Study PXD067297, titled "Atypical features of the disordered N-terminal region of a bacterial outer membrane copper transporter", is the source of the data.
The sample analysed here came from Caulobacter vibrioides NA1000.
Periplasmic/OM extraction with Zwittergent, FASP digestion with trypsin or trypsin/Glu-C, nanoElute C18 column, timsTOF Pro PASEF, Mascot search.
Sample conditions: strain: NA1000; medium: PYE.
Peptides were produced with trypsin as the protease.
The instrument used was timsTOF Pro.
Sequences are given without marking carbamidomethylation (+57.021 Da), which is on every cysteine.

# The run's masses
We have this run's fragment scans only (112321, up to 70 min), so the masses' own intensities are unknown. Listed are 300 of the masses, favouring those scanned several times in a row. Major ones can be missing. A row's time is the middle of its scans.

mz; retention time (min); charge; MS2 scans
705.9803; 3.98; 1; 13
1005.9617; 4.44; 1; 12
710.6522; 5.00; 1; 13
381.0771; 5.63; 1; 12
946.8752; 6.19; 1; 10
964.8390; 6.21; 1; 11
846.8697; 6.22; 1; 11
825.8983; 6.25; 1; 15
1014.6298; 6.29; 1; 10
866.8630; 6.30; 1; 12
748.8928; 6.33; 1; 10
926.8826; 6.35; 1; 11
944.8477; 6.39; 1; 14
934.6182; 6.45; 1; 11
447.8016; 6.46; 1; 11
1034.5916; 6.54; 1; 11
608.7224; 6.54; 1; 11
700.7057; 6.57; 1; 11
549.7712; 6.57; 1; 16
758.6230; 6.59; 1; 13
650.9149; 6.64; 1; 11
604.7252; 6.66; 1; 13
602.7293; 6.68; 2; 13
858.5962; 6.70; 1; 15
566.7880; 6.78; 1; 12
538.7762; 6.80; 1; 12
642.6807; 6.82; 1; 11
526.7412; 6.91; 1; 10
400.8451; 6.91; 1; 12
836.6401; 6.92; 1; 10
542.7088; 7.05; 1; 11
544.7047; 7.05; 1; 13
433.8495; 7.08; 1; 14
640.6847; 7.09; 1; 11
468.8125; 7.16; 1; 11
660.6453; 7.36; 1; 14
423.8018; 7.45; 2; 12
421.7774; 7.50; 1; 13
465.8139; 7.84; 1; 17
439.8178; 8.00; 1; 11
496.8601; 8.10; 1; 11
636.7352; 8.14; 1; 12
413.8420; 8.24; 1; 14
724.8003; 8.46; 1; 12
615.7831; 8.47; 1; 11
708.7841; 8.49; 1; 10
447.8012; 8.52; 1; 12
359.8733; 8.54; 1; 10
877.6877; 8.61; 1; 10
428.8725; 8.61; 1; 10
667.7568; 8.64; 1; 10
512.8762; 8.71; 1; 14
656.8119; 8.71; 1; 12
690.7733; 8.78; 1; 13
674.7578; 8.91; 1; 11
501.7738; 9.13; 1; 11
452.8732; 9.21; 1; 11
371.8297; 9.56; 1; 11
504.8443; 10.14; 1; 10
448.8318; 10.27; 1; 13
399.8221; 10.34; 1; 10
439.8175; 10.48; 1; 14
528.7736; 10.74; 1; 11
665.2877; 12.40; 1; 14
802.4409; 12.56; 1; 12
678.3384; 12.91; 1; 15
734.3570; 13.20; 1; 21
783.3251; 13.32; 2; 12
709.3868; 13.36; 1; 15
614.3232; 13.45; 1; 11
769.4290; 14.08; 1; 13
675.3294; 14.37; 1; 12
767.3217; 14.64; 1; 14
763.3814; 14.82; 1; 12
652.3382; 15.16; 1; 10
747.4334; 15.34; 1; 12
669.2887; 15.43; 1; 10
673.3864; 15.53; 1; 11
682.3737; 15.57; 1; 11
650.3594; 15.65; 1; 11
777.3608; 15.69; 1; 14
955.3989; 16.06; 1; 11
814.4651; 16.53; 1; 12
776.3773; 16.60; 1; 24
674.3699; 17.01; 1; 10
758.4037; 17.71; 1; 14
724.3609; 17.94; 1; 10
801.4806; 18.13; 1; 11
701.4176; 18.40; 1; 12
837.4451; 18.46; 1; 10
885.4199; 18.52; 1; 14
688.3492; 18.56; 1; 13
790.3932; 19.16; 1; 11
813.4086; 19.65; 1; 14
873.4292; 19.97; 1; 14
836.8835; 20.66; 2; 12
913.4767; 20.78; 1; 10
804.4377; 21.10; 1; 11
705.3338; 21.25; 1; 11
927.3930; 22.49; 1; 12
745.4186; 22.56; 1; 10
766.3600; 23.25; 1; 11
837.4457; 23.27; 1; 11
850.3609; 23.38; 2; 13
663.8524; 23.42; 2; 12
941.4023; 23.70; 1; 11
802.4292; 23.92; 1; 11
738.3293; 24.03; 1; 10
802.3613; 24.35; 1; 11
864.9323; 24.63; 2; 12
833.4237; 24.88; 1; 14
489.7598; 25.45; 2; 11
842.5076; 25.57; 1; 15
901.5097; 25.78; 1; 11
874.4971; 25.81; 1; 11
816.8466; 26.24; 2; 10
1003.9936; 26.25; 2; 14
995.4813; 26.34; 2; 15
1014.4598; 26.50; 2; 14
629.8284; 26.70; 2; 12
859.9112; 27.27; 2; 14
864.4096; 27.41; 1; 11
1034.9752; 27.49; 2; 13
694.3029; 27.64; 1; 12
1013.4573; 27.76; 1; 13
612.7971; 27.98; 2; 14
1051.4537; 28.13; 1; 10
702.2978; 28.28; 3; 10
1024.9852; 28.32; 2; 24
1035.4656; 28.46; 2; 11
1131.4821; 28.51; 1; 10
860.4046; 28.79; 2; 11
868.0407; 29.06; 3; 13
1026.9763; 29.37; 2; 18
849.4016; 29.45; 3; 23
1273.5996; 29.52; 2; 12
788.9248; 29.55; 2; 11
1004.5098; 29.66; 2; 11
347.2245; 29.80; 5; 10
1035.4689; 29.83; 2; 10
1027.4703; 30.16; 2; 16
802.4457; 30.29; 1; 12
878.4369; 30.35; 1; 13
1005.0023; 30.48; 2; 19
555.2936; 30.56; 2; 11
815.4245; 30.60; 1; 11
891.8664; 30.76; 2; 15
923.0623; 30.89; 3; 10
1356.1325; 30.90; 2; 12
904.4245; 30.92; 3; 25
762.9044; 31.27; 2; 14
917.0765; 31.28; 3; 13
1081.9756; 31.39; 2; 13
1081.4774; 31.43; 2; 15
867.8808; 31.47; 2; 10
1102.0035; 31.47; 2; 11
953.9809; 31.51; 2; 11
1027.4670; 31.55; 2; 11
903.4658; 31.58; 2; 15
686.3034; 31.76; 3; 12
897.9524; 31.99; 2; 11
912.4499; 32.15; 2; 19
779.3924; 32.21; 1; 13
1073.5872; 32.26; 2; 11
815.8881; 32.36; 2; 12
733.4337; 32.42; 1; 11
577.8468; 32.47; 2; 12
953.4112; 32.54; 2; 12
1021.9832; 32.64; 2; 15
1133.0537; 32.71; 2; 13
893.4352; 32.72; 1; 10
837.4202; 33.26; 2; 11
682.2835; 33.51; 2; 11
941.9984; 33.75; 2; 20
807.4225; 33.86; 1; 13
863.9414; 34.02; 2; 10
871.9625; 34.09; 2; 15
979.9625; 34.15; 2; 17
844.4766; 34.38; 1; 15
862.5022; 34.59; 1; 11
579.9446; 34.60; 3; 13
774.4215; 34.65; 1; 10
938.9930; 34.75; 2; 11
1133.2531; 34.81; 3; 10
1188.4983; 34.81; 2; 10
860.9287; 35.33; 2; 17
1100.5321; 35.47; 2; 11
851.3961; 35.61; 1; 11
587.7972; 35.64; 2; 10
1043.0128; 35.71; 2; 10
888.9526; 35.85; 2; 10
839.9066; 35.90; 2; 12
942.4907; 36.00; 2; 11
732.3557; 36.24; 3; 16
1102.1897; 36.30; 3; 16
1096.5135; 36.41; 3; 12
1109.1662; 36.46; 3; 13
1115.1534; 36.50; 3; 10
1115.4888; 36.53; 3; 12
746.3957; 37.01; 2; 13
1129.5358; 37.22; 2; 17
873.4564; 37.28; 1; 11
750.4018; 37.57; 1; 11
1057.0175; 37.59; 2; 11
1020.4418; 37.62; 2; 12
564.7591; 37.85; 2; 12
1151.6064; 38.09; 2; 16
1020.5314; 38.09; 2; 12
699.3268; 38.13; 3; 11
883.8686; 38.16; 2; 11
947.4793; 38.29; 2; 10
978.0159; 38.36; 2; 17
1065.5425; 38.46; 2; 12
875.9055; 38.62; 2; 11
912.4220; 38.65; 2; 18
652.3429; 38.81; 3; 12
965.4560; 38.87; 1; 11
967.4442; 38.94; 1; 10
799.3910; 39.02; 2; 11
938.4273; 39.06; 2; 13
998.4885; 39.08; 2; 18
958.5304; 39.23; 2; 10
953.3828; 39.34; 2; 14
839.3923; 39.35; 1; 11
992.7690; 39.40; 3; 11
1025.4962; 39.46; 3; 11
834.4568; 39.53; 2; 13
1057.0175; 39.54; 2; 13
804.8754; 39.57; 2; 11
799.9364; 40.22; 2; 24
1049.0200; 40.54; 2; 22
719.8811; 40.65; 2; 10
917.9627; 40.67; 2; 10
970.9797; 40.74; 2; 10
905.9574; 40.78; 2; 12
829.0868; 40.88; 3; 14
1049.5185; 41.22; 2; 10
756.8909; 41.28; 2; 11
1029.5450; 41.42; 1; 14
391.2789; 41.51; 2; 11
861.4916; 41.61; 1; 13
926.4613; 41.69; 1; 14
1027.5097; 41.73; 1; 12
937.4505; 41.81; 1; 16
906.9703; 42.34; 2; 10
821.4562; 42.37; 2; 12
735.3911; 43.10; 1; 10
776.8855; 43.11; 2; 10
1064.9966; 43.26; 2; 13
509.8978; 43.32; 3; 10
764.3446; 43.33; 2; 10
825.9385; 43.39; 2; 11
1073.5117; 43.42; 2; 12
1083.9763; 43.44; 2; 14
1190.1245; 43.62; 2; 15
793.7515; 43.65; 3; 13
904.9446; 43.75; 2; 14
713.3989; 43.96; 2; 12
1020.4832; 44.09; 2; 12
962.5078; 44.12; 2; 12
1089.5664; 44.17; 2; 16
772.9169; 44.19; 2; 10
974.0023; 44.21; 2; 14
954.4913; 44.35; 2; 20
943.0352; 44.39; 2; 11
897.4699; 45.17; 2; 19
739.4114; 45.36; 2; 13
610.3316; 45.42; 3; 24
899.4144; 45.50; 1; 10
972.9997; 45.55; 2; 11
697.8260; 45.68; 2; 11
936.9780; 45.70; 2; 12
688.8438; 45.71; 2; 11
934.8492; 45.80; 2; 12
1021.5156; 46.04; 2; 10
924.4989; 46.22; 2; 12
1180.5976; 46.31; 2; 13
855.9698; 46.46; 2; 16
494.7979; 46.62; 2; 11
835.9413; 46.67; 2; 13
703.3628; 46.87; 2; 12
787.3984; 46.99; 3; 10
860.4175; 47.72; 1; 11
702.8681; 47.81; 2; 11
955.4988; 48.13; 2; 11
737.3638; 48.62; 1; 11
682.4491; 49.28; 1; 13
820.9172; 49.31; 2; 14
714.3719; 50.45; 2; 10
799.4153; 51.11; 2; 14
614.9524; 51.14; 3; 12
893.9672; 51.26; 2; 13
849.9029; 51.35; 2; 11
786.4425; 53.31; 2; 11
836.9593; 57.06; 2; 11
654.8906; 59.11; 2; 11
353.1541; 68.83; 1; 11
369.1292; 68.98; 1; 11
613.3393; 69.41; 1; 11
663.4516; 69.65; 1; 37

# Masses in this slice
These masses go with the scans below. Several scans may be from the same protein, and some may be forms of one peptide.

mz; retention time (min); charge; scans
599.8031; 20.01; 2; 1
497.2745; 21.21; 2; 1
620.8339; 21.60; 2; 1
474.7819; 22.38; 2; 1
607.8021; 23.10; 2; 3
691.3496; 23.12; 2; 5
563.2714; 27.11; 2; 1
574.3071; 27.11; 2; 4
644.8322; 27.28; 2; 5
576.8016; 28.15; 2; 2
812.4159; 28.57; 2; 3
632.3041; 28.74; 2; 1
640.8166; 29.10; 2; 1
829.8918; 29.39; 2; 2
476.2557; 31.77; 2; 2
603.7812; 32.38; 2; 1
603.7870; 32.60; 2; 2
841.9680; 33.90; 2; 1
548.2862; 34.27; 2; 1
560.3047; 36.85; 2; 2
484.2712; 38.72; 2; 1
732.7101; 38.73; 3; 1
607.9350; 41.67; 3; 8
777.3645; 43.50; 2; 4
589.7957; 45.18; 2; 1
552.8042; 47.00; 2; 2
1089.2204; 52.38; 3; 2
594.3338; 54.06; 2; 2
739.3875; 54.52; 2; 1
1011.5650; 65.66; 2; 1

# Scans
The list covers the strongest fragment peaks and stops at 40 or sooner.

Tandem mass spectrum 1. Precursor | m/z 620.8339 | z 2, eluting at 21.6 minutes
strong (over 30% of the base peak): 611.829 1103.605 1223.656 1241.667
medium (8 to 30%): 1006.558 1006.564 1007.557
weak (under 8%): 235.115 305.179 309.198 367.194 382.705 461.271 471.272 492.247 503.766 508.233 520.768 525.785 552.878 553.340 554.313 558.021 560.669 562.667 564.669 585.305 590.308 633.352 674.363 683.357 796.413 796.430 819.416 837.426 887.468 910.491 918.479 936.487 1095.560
Proposed sequence: HPPLYTAGVSAK
Est. probability: 0.99
Fragment assignments:
305.179	y3
461.271	y5
633.352	y7
796.413	y8
1006.558	y10
1103.605	y11
235.115	b2
837.426	b8
936.487	b9
590.308	b5-H2O
819.416	b8-H2O
918.479	b9-H2O
611.829	prec-H2O 2+
1007.557	y10 iso1

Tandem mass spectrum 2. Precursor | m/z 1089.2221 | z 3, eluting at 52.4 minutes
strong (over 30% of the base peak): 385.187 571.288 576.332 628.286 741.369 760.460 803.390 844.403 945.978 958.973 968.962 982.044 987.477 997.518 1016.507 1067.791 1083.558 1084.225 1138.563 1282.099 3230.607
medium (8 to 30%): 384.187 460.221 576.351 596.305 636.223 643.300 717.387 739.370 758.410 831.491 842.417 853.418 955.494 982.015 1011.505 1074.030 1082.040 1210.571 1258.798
Proposed sequence: APDAATTLTLDAYATQTQTGGLSDAAALTNTLK
Est. probability: 0.90
Fragment assignments:
576.332	y5
760.460	y7
831.491	y8
945.978	y19 2+
628.286	b7
741.369	b8
842.417	b9
955.494	b10
1083.558	prec-NH3 3+

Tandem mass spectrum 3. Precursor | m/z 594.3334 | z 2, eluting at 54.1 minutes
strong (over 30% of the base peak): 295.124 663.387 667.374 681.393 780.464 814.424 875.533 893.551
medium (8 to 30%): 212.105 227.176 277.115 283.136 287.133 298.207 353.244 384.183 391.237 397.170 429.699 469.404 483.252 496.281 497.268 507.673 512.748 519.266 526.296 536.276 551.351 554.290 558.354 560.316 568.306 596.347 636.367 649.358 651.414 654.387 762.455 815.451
Proposed sequence: LLATGGPAVLFE
Est. probability: 0.55
Fragment assignments:
295.124	y2
227.176	b2
298.207	b3
681.393	b8
780.464	b9
893.551	b10
277.115	y2-H2O
560.316	y5-H2O
663.387	b8-H2O
762.455	b9-H2O
875.533	b10-H2O
212.105	internal GGP
287.133	internal ATGG

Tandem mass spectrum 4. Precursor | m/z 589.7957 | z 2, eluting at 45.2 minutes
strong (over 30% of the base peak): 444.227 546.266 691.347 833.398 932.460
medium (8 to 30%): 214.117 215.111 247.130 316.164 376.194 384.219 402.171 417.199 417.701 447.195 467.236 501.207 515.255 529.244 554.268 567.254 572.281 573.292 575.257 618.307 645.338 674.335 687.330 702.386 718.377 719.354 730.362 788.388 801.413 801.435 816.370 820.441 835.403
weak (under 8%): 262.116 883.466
Proposed sequence: MALAGAGFNVVE
Est. probability: 0.99
Fragment assignments:
247.130	y2
316.164	b3
444.227	b5
515.255	b6
572.281	b7
719.354	b8
833.398	b9
932.460	b10
554.268	b7-H2O
816.370	b9-NH3
214.117	internal NV
262.116	internal FN

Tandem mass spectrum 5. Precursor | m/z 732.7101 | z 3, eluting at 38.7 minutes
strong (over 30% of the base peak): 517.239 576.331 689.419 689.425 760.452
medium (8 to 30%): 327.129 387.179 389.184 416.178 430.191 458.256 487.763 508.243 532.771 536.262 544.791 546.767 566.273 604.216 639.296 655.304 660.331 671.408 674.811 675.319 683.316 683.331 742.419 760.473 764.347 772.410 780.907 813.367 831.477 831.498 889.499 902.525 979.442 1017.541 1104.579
Relative to scan 2, the neutral mass is about 1069.54 Da lighter. The peaks in common include scan 2's y5, y7 and y8.
Proposed sequence: AYATQTQTGGLSDAAALTNTLK
Est. probability: 0.90
Fragment assignments:
576.331	y5
689.419	y6
760.452	y7
831.498	y8
902.525	y9
1017.541	y10
1104.579	y11
780.907	y16 2+
764.347	b7
979.442	b10
458.256	y4-NH3
671.408	y6-H2O
772.410	y16-NH3 2+
389.184	b4-H2O
517.239	b5-H2O

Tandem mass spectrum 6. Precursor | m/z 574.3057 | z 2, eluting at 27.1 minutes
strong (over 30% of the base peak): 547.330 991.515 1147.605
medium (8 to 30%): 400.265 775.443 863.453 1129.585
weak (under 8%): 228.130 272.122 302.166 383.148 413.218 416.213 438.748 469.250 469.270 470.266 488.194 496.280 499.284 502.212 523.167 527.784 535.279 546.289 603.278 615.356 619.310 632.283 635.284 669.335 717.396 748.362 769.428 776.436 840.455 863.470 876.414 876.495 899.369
Proposed sequence: GVDTDIFKPR
Est. probability: 0.99
Fragment assignments:
400.265	y3
547.330	y4
775.443	y6
876.495	y7
438.748	y7 2+
991.515	y8
272.122	b3
488.194	b5
1147.605	prec

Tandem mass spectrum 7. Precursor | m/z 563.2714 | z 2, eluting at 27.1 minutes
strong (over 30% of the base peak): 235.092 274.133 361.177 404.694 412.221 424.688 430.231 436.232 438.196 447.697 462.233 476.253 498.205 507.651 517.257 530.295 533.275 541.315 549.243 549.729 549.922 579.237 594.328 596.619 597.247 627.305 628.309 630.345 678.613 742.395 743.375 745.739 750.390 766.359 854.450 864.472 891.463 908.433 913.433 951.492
Proposed sequence: ITSGAVTGGFSE
Est. probability: 0.65
Fragment assignments:
235.092	y2
597.247	y6
430.231	b5
630.345	b7
891.463	b10
579.237	y6-H2O
412.221	b5-H2O

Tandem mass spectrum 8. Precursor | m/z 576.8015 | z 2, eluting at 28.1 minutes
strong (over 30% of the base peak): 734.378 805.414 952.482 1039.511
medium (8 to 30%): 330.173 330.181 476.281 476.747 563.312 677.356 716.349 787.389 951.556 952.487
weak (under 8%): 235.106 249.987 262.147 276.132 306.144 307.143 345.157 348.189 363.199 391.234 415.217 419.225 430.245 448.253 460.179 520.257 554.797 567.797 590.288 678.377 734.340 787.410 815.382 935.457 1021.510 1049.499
Proposed sequence: ISFAGNSLTSR
Est. probability: 0.99
Fragment assignments:
262.147	y2
363.199	y3
476.281	y4
563.312	y5
677.356	y6
734.378	y7
805.414	y8
952.487	y9
476.747	y9 2+
1039.511	y10
520.257	y10 2+
348.189	b3
419.225	b4
590.288	b6
787.410	y8-H2O
935.457	y9-NH3
1021.510	y10-H2O
330.181	b3-H2O
391.234	a4
567.797	prec-H2O 2+
235.106	internal SF
276.132	internal FAG
306.144	internal SFA

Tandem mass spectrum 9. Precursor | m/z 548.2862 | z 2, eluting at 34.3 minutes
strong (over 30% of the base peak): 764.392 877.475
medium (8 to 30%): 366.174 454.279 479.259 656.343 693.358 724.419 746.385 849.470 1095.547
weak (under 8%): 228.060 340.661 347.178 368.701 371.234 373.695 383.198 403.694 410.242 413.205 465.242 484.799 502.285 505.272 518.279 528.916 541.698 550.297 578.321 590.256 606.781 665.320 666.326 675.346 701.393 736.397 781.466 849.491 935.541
Proposed sequence: LHDIVDAIAE
Est. probability: 0.99
Fragment assignments:
366.174	b3
479.259	b4
578.321	b5
693.358	b6
347.178	b6 2+
764.392	b7
877.475	b8
675.346	b6-H2O
746.385	b7-H2O
373.695	b7-H2O 2+
736.397	a7
465.242	internal HDIV

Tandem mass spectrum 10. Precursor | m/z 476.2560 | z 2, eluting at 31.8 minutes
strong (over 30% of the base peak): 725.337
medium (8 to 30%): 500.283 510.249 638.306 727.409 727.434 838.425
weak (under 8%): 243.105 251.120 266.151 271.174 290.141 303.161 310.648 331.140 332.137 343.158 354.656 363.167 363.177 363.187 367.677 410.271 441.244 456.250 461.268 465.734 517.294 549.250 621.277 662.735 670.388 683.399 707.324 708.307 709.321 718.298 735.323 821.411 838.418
Proposed sequence: LLSQFMGR
Est. probability: 0.99
Fragment assignments:
363.177	y3
510.249	y4
638.306	y5
725.337	y6
838.425	y7
621.277	y5-NH3
707.324	y6-H2O
708.307	y6-NH3
354.656	y6-NH3 2+
363.167	internal SQF

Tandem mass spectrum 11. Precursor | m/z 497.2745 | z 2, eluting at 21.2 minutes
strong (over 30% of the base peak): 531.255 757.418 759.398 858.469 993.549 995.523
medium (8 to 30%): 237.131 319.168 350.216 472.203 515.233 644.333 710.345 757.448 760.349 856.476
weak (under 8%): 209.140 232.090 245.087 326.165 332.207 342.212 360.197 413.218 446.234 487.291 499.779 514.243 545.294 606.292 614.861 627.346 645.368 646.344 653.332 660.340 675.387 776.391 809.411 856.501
Proposed sequence: HVLLPDGSR
Est. probability: 0.99
Fragment assignments:
319.168	y3
531.255	y5
644.333	y6
757.418	y7
856.501	y8
237.131	b2
350.216	b3
675.387	b6
332.207	b3-H2O
209.140	a2
993.549	prec

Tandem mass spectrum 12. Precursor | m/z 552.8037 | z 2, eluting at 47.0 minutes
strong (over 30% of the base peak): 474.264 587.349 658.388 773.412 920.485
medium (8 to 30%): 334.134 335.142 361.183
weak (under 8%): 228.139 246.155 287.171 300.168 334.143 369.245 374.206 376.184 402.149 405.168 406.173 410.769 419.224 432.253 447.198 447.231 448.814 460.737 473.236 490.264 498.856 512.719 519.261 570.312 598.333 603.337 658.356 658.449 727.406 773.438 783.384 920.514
Proposed sequence: AIFDALIDAR
Est. probability: 0.99
Fragment assignments:
246.155	y2
361.183	y3
474.264	y4
587.349	y5
658.388	y6
773.412	y7
920.485	y8
460.737	y8 2+
447.231	b4
419.224	a4
376.184	internal IFD

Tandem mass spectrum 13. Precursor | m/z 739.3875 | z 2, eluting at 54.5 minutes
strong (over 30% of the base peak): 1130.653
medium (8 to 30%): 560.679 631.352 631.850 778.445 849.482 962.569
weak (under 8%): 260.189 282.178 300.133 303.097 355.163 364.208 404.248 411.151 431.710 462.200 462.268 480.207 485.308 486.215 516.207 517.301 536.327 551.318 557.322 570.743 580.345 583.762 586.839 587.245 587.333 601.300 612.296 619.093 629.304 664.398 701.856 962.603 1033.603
Proposed sequence: SEMPALANLFGTVK
Est. probability: 0.99
Fragment assignments:
404.248	y4
551.318	y5
664.398	y6
778.445	y7
849.482	y8
962.569	y9
1033.603	y10
517.301	y10 2+
1130.653	y11
631.352	y12 2+
516.207	b5
629.304	b6
557.322	y11-NH3 2+
601.300	a6
580.345	internal PALANL
631.850	y12 2+ iso1

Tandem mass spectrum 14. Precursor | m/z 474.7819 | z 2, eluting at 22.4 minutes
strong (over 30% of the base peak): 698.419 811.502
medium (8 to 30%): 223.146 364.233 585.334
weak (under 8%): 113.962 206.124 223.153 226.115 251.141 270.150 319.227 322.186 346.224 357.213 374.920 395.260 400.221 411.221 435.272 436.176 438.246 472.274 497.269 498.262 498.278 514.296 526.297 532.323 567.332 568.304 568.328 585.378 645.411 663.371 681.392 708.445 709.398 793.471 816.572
Proposed sequence: HIIAPIER
Est. probability: 0.99
Fragment assignments:
514.296	y4
585.334	y5
698.419	y6
811.502	y7
364.233	b3
435.272	b4
532.323	b5
645.411	b6
400.221	y3-NH3
497.269	y4-NH3
568.304	y5-NH3
681.392	y6-NH3
346.224	b3-H2O
223.153	a2
411.221	internal APIE

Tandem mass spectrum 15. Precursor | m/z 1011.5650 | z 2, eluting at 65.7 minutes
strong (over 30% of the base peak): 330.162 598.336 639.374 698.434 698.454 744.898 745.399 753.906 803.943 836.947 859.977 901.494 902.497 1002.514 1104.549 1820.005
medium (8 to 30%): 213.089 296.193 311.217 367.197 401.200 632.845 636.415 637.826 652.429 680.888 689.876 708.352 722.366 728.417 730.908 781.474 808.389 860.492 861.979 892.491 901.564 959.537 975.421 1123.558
Proposed sequence: LTGLVTLTTSAFATEVLTLA
Est. probability: 0.60
Fragment assignments:
698.454	b7
1820.005	b18
728.417	y7-H2O
781.474	b8-H2O

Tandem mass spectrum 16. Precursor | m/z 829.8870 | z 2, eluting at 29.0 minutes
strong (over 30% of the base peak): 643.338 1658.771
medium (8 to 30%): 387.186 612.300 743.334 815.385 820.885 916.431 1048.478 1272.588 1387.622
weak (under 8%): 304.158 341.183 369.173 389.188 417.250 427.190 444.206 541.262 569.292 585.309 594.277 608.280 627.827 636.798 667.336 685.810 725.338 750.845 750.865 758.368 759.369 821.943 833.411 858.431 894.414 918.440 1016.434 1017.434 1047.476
Proposed sequence: TGIDGPAMTGDPELER
Est. probability: 0.99
Fragment assignments:
304.158	y2
417.250	y3
643.338	y5
758.368	y6
815.385	y7
916.431	y8
1047.476	y9
608.280	y11 2+
1272.588	y12
636.798	y12 2+
1387.622	y13
750.845	y14 2+
387.186	b4
444.206	b5
541.262	b6
612.300	b7
743.334	b8
1016.434	b11
685.810	y13-NH3 2+
369.173	b4-H2O
594.277	b7-H2O
725.338	b8-H2O
820.885	prec-H2O 2+
1658.771	prec

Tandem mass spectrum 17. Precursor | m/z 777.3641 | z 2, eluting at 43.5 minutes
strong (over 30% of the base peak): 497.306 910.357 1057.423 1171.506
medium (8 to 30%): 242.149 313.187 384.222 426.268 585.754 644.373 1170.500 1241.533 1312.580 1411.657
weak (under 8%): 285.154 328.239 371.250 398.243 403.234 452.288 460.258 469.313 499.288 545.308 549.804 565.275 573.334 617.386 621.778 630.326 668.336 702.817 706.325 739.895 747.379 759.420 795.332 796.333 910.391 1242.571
Proposed sequence: AAVAALFDDDFQDR
Est. probability: 0.99
Fragment assignments:
565.275	y4
795.332	y6
910.357	y7
1057.423	y8
1170.500	y9
585.754	y9 2+
1241.533	y10
1312.580	y11
1411.657	y12
706.325	y12 2+
242.149	b3
313.187	b4
384.222	b5
497.306	b6
644.373	b7
469.313	a6
403.234	internal AALF

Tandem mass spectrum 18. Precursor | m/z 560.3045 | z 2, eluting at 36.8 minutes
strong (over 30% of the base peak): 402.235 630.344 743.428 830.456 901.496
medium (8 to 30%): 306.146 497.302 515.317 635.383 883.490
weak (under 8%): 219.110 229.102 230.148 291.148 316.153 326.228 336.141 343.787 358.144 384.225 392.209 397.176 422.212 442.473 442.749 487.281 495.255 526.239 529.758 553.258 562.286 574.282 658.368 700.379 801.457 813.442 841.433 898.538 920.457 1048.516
Proposed sequence: AFASLDLPGTK
Est. probability: 0.99
Fragment assignments:
402.235	y4
515.317	y5
630.344	y6
743.428	y7
830.456	y8
901.496	y9
219.110	b2
230.148	y2-H2O
384.225	y4-H2O
497.302	y5-H2O
883.490	y9-H2O
306.146	internal FAS

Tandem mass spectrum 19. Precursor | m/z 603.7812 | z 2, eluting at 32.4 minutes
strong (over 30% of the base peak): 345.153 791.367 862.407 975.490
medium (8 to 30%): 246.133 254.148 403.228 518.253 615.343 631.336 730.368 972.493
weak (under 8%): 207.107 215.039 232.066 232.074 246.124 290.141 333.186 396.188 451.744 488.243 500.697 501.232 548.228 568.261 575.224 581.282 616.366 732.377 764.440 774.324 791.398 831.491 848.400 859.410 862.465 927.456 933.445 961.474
Proposed sequence: ACLACLDLDR
Est. probability: 0.99
Fragment assignments:
290.141	y2
403.228	y3
518.253	y4
631.336	y5
791.367	y6
396.188	y6 2+
862.407	y7
975.490	y8
488.243	y8 2+
568.261	y9 2+
232.074	b2
345.153	b3
501.232	y4-NH3

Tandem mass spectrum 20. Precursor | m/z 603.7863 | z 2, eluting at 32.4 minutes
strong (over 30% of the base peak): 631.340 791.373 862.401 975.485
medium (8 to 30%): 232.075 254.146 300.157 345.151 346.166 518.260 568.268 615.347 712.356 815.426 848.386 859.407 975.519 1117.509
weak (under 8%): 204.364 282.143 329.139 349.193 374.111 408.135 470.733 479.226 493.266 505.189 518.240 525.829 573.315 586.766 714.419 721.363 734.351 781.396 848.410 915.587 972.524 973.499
Same precursor as scan 19 and at about the same time. Recurring here: that scan's b2, y4, y5, y6, y7, y8 and y9 2+.
Proposed sequence: ACLACLDLDR
Est. probability: 0.99
Fragment assignments:
518.260	y4
631.340	y5
791.373	y6
862.401	y7
975.485	y8
568.268	y9 2+
232.075	b2
1117.509	y9-H2O
505.189	internal CLAC

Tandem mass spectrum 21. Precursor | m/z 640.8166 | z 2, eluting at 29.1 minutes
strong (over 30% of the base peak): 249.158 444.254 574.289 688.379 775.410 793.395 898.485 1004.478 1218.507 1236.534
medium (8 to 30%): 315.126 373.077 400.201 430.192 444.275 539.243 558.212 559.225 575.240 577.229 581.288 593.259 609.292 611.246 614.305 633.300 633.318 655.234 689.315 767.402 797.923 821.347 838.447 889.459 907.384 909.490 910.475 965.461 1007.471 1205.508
Proposed sequence: YIDNSLMPATR
Est. probability: 0.99
Fragment assignments:
444.254	y4
688.379	y6
775.410	y7
889.459	y8
1004.478	y9
593.259	b5
575.240	b5-H2O
689.315	b6-NH3
249.158	a2
430.192	internal IDNS

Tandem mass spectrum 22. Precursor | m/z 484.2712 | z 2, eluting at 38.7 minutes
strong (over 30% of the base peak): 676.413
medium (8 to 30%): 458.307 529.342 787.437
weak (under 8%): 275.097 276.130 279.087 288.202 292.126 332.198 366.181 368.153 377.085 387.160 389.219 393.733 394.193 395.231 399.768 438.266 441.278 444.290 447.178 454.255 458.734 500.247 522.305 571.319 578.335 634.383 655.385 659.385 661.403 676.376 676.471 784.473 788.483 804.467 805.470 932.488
Proposed sequence: YQFAGLLR
Est. probability: 0.99
Fragment assignments:
288.202	y2
458.307	y4
529.342	y5
676.413	y6
804.467	y7
292.126	b2
441.278	y4-NH3
659.385	y6-NH3
787.437	y7-NH3
275.097	b2-NH3
389.219	internal FAGL
805.470	y7 iso1

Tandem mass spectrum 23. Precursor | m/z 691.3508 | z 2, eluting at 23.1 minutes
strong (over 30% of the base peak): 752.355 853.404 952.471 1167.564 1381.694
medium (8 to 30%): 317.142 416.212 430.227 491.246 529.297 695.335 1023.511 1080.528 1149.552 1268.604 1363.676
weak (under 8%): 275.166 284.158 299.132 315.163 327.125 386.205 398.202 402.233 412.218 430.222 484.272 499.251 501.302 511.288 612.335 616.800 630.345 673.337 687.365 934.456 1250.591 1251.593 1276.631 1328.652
Proposed sequence: ITSGAVTGGFSEQK
Est. probability: 0.99
Fragment assignments:
491.246	y4
695.335	y6
752.355	y7
853.404	y8
952.471	y9
1023.511	y10
1080.528	y11
1167.564	y12
1268.604	y13
430.227	b5
529.297	b6
630.345	b7
687.365	b8
386.205	y3-H2O
934.456	y9-H2O
1149.552	y12-H2O
1250.591	y13-H2O
1251.593	y13-NH3
284.158	b3-H2O
412.218	b5-H2O
511.288	b6-H2O
612.335	b7-H2O
402.233	a5
501.302	a6
1381.694	prec
315.163	internal SGAV

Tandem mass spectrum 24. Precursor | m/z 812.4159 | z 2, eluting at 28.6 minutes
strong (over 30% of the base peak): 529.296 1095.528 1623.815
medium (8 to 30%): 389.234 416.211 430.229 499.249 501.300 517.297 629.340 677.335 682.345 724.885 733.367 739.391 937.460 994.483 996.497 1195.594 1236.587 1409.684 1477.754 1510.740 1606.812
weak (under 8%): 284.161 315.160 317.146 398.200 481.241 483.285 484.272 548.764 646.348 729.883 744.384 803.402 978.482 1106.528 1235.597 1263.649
Relative to scan 23, the neutral mass is about 242.13 Da heavier. Shared peaks include that scan's b5 and b6. Moved by the same mass: that scan's y4 to 733.367 (y6 here), y6 to 937.460 (y8 here), y7 to 994.483 (y9 here), y8 to 1095.528 (y10 here), y12 to 1409.684 (y14 here).
Proposed sequence: ITSGAVTGGFSEQKLE
Est. probability: 0.99
Fragment assignments:
389.234	y3
517.297	y4
646.348	y5
733.367	y6
937.460	y8
994.483	y9
1095.528	y10
1409.684	y14
1510.740	y15
430.229	b5
529.296	b6
744.384	b9
978.482	b11
1235.597	b13
682.345	b14 2+
284.161	b3-H2O
729.883	b15-H2O 2+
501.300	a6
803.402	prec-H2O 2+
1623.815	prec
317.146	internal TSGA

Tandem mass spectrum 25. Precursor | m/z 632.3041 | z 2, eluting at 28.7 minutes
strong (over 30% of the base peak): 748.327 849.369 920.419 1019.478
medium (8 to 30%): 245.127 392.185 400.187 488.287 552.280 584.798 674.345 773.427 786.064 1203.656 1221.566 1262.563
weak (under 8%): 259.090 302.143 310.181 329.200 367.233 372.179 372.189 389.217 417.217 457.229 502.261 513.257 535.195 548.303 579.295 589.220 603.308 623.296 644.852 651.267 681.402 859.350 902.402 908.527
Proposed sequence: LMVATPTMRDE
Est. probability: 0.99
Fragment assignments:
651.267	y5
748.327	y6
849.369	y7
920.419	y8
1019.478	y9
245.127	b2
902.402	y8-H2O
623.296	prec-H2O 2+

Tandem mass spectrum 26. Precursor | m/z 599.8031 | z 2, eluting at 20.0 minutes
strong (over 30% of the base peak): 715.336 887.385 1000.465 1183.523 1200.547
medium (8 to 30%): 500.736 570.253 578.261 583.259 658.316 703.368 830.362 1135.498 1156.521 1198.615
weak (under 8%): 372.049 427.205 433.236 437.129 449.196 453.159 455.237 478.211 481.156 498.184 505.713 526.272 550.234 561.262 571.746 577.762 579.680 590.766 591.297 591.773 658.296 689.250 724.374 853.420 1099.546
Proposed sequence: VVIGDGPQREE
Est. probability: 0.99
Fragment assignments:
561.262	y4
658.316	y5
715.336	y6
830.362	y7
887.385	y8
1000.465	y9
500.736	y9 2+
1099.546	y10
526.272	b10 2+
591.297	prec-NH3 2+

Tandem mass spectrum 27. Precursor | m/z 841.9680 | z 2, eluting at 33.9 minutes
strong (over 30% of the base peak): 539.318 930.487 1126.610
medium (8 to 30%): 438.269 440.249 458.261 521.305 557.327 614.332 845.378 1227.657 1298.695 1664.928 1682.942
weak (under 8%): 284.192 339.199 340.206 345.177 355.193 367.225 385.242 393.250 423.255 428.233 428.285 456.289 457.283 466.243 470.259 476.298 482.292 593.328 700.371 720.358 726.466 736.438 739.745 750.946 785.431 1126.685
Proposed sequence: IAVTATPVPLDTTNAAK
Est. probability: 0.90
Fragment assignments:
720.358	y7
930.487	y9
1126.610	y11
1227.657	y12
614.332	y12 2+
1298.695	y13
700.371	y14 2+
785.431	y16 2+
284.192	b3
385.242	b4
456.289	b5
557.327	b6
438.269	b5-H2O
539.318	b6-H2O
428.285	a5

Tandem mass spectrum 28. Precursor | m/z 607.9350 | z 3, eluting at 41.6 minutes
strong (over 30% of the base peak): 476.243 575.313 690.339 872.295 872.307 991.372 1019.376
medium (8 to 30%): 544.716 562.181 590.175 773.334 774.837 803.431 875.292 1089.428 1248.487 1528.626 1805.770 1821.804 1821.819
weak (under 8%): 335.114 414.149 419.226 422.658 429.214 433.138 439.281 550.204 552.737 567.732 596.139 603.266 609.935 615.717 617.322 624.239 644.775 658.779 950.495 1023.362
Proposed sequence: no reliable match

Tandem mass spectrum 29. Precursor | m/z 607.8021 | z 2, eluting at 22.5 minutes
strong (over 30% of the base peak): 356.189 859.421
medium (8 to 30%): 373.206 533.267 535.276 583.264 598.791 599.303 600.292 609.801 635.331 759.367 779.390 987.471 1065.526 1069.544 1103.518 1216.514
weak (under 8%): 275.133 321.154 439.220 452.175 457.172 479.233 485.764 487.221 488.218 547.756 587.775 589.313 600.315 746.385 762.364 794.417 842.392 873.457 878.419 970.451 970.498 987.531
Proposed sequence: NLQPYPEPEK
Est. probability: 0.99
Fragment assignments:
373.206	y3
599.303	y5
762.364	y6
859.421	y7
987.471	y8
356.189	b3
842.392	b7
970.451	y8-NH3
598.791	prec-H2O 2+

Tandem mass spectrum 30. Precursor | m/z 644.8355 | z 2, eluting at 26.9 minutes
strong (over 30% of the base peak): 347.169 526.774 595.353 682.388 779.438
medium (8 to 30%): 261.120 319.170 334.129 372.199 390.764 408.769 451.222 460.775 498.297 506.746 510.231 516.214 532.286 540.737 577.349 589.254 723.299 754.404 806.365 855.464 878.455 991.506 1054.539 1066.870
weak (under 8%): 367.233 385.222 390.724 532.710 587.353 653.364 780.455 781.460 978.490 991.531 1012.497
Proposed sequence: AFQYPSPLHTK
Est. probability: 0.99
Fragment assignments:
385.222	y3
498.297	y4
595.353	y5
682.388	y6
779.438	y7
347.169	b3
510.231	b4
577.349	y5-H2O
526.774	y9-H2O 2+
319.170	a3
261.120	internal YP
532.286	internal PSPLH

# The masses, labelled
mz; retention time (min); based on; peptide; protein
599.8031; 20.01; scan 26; VVIGDGPQREE; GT1-family glycosyltransferase (A0A0H3CEZ7)
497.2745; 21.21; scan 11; HVLLPDGSR; 3-polyprenyl-4-hydroxybenzoate decarboxylase (A0A0H3C3A6)
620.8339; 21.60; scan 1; HPPLYTAGVSAK; lipB
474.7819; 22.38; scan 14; HIIAPIER; hisC1
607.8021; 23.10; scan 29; NLQPYPEPEK; GT1-family glycosyltransferase (A0A0H3CEZ7)
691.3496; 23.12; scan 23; ITSGAVTGGFSEQK; DUF4136 domain-containing protein (A0A0H3C597)
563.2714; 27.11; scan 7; ITSGAVTGGFSE (uncertain); DUF4136 domain-containing protein (A0A0H3C597), if the peptide is right
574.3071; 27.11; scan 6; GVDTDIFKPR; GT1-family glycosyltransferase (A0A0H3CEZ7)
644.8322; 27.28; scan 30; AFQYPSPLHTK; Acyl-acyl carrier protein synthetase (A0A0H3C7G6)
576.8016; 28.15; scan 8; ISFAGNSLTSR; DUF4136 domain-containing protein (A0A0H3C597)
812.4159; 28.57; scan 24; ITSGAVTGGFSEQKLE; DUF4136 domain-containing protein (A0A0H3C597)
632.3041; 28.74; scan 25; LMVATPTMRDE; GT1-family glycosyltransferase (A0A0H3CEZ7)
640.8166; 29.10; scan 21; YIDNSLMPATR; ATP12 family chaperone protein (A0A0H3C829)
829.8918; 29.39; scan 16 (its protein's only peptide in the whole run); TGIDGPAMTGDPELER; Glutathione S-transferase (A0A0H3C2U3) (rests on one peptide)
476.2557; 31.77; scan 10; LLSQFMGR; hisC1
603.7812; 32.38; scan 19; ACLACLDLDR; GT1-family glycosyltransferase (A0A0H3CEZ7)
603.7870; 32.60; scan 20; ACLACLDLDR; GT1-family glycosyltransferase (A0A0H3CEZ7)
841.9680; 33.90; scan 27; IAVTATPVPLDTTNAAK; Conserved hypothetical membrane protein (A0A0H3C6E7)
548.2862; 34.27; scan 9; LHDIVDAIAE; Acyl-acyl carrier protein synthetase (A0A0H3C7G6)
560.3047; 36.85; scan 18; AFASLDLPGTK; GT1-family glycosyltransferase (A0A0H3CEZ7)
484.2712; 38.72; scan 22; YQFAGLLR; 3-polyprenyl-4-hydroxybenzoate decarboxylase (A0A0H3C3A6)
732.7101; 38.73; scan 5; AYATQTQTGGLSDAAALTNTLK; rsaA
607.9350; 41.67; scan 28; unlabelled; -
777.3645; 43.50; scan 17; AAVAALFDDDFQDR; hisC1
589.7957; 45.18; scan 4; MALAGAGFNVVE; cheYI
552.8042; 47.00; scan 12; AIFDALIDAR; Acyl-acyl carrier protein synthetase (A0A0H3C7G6)
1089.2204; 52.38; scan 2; APDAATTLTLDAYATQTQTGGLSDAAALTNTLK; rsaA
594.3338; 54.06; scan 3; LLATGGPAVLFE (uncertain); 3-polyprenyl-4-hydroxybenzoate decarboxylase (A0A0H3C3A6), if the peptide is right
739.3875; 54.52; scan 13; SEMPALANLFGTVK; 3-polyprenyl-4-hydroxybenzoate decarboxylase (A0A0H3C3A6)
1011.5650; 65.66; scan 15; LTGLVTLTTSAFATEVLTLA (uncertain); rsaA, if the peptide is right

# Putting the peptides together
- Scans 2 and 5: 2 peptides of S-layer protein (rsaA, P35828). These scans cover residues 20-52 of its 1026 residues. Scan 15 may belong here too.
- Scans 6, 18, 19, 20, 25, 26 and 29: 6 peptides of GT1-family glycosyltransferase (CCNA_03455, A0A0H3CEZ7). These scans cover residues 136-146, 161-170, 200-221, 304-313 and 335-344 of its 363 residues.
- Scans 8, 23 and 24: 3 peptides of DUF4136 domain-containing protein (CCNA_00124, A0A0H3C597). These scans cover residues 31-46 and 52-62 of its 195 residues. Scan 7 may belong here too.
- Scans 9, 12 and 30: 3 peptides of Acyl-acyl carrier protein synthetase (CCNA_01807, A0A0H3C7G6). These scans cover residues 13-22, 126-135 and 244-254 of its 517 residues.
- Scans 10, 14 and 17: 3 peptides of Histidinol-phosphate aminotransferase 1 (hisC1, Q9A671). These scans cover residues 233-240, 254-267 and 352-359 of its 359 residues.
- Scans 11, 13 and 22: 3 peptides of 3-polyprenyl-4-hydroxybenzoate decarboxylase (CCNA_00315, A0A0H3C3A6). These scans cover residues 51-73 and 252-259 of its 509 residues. Scan 3 may belong here too.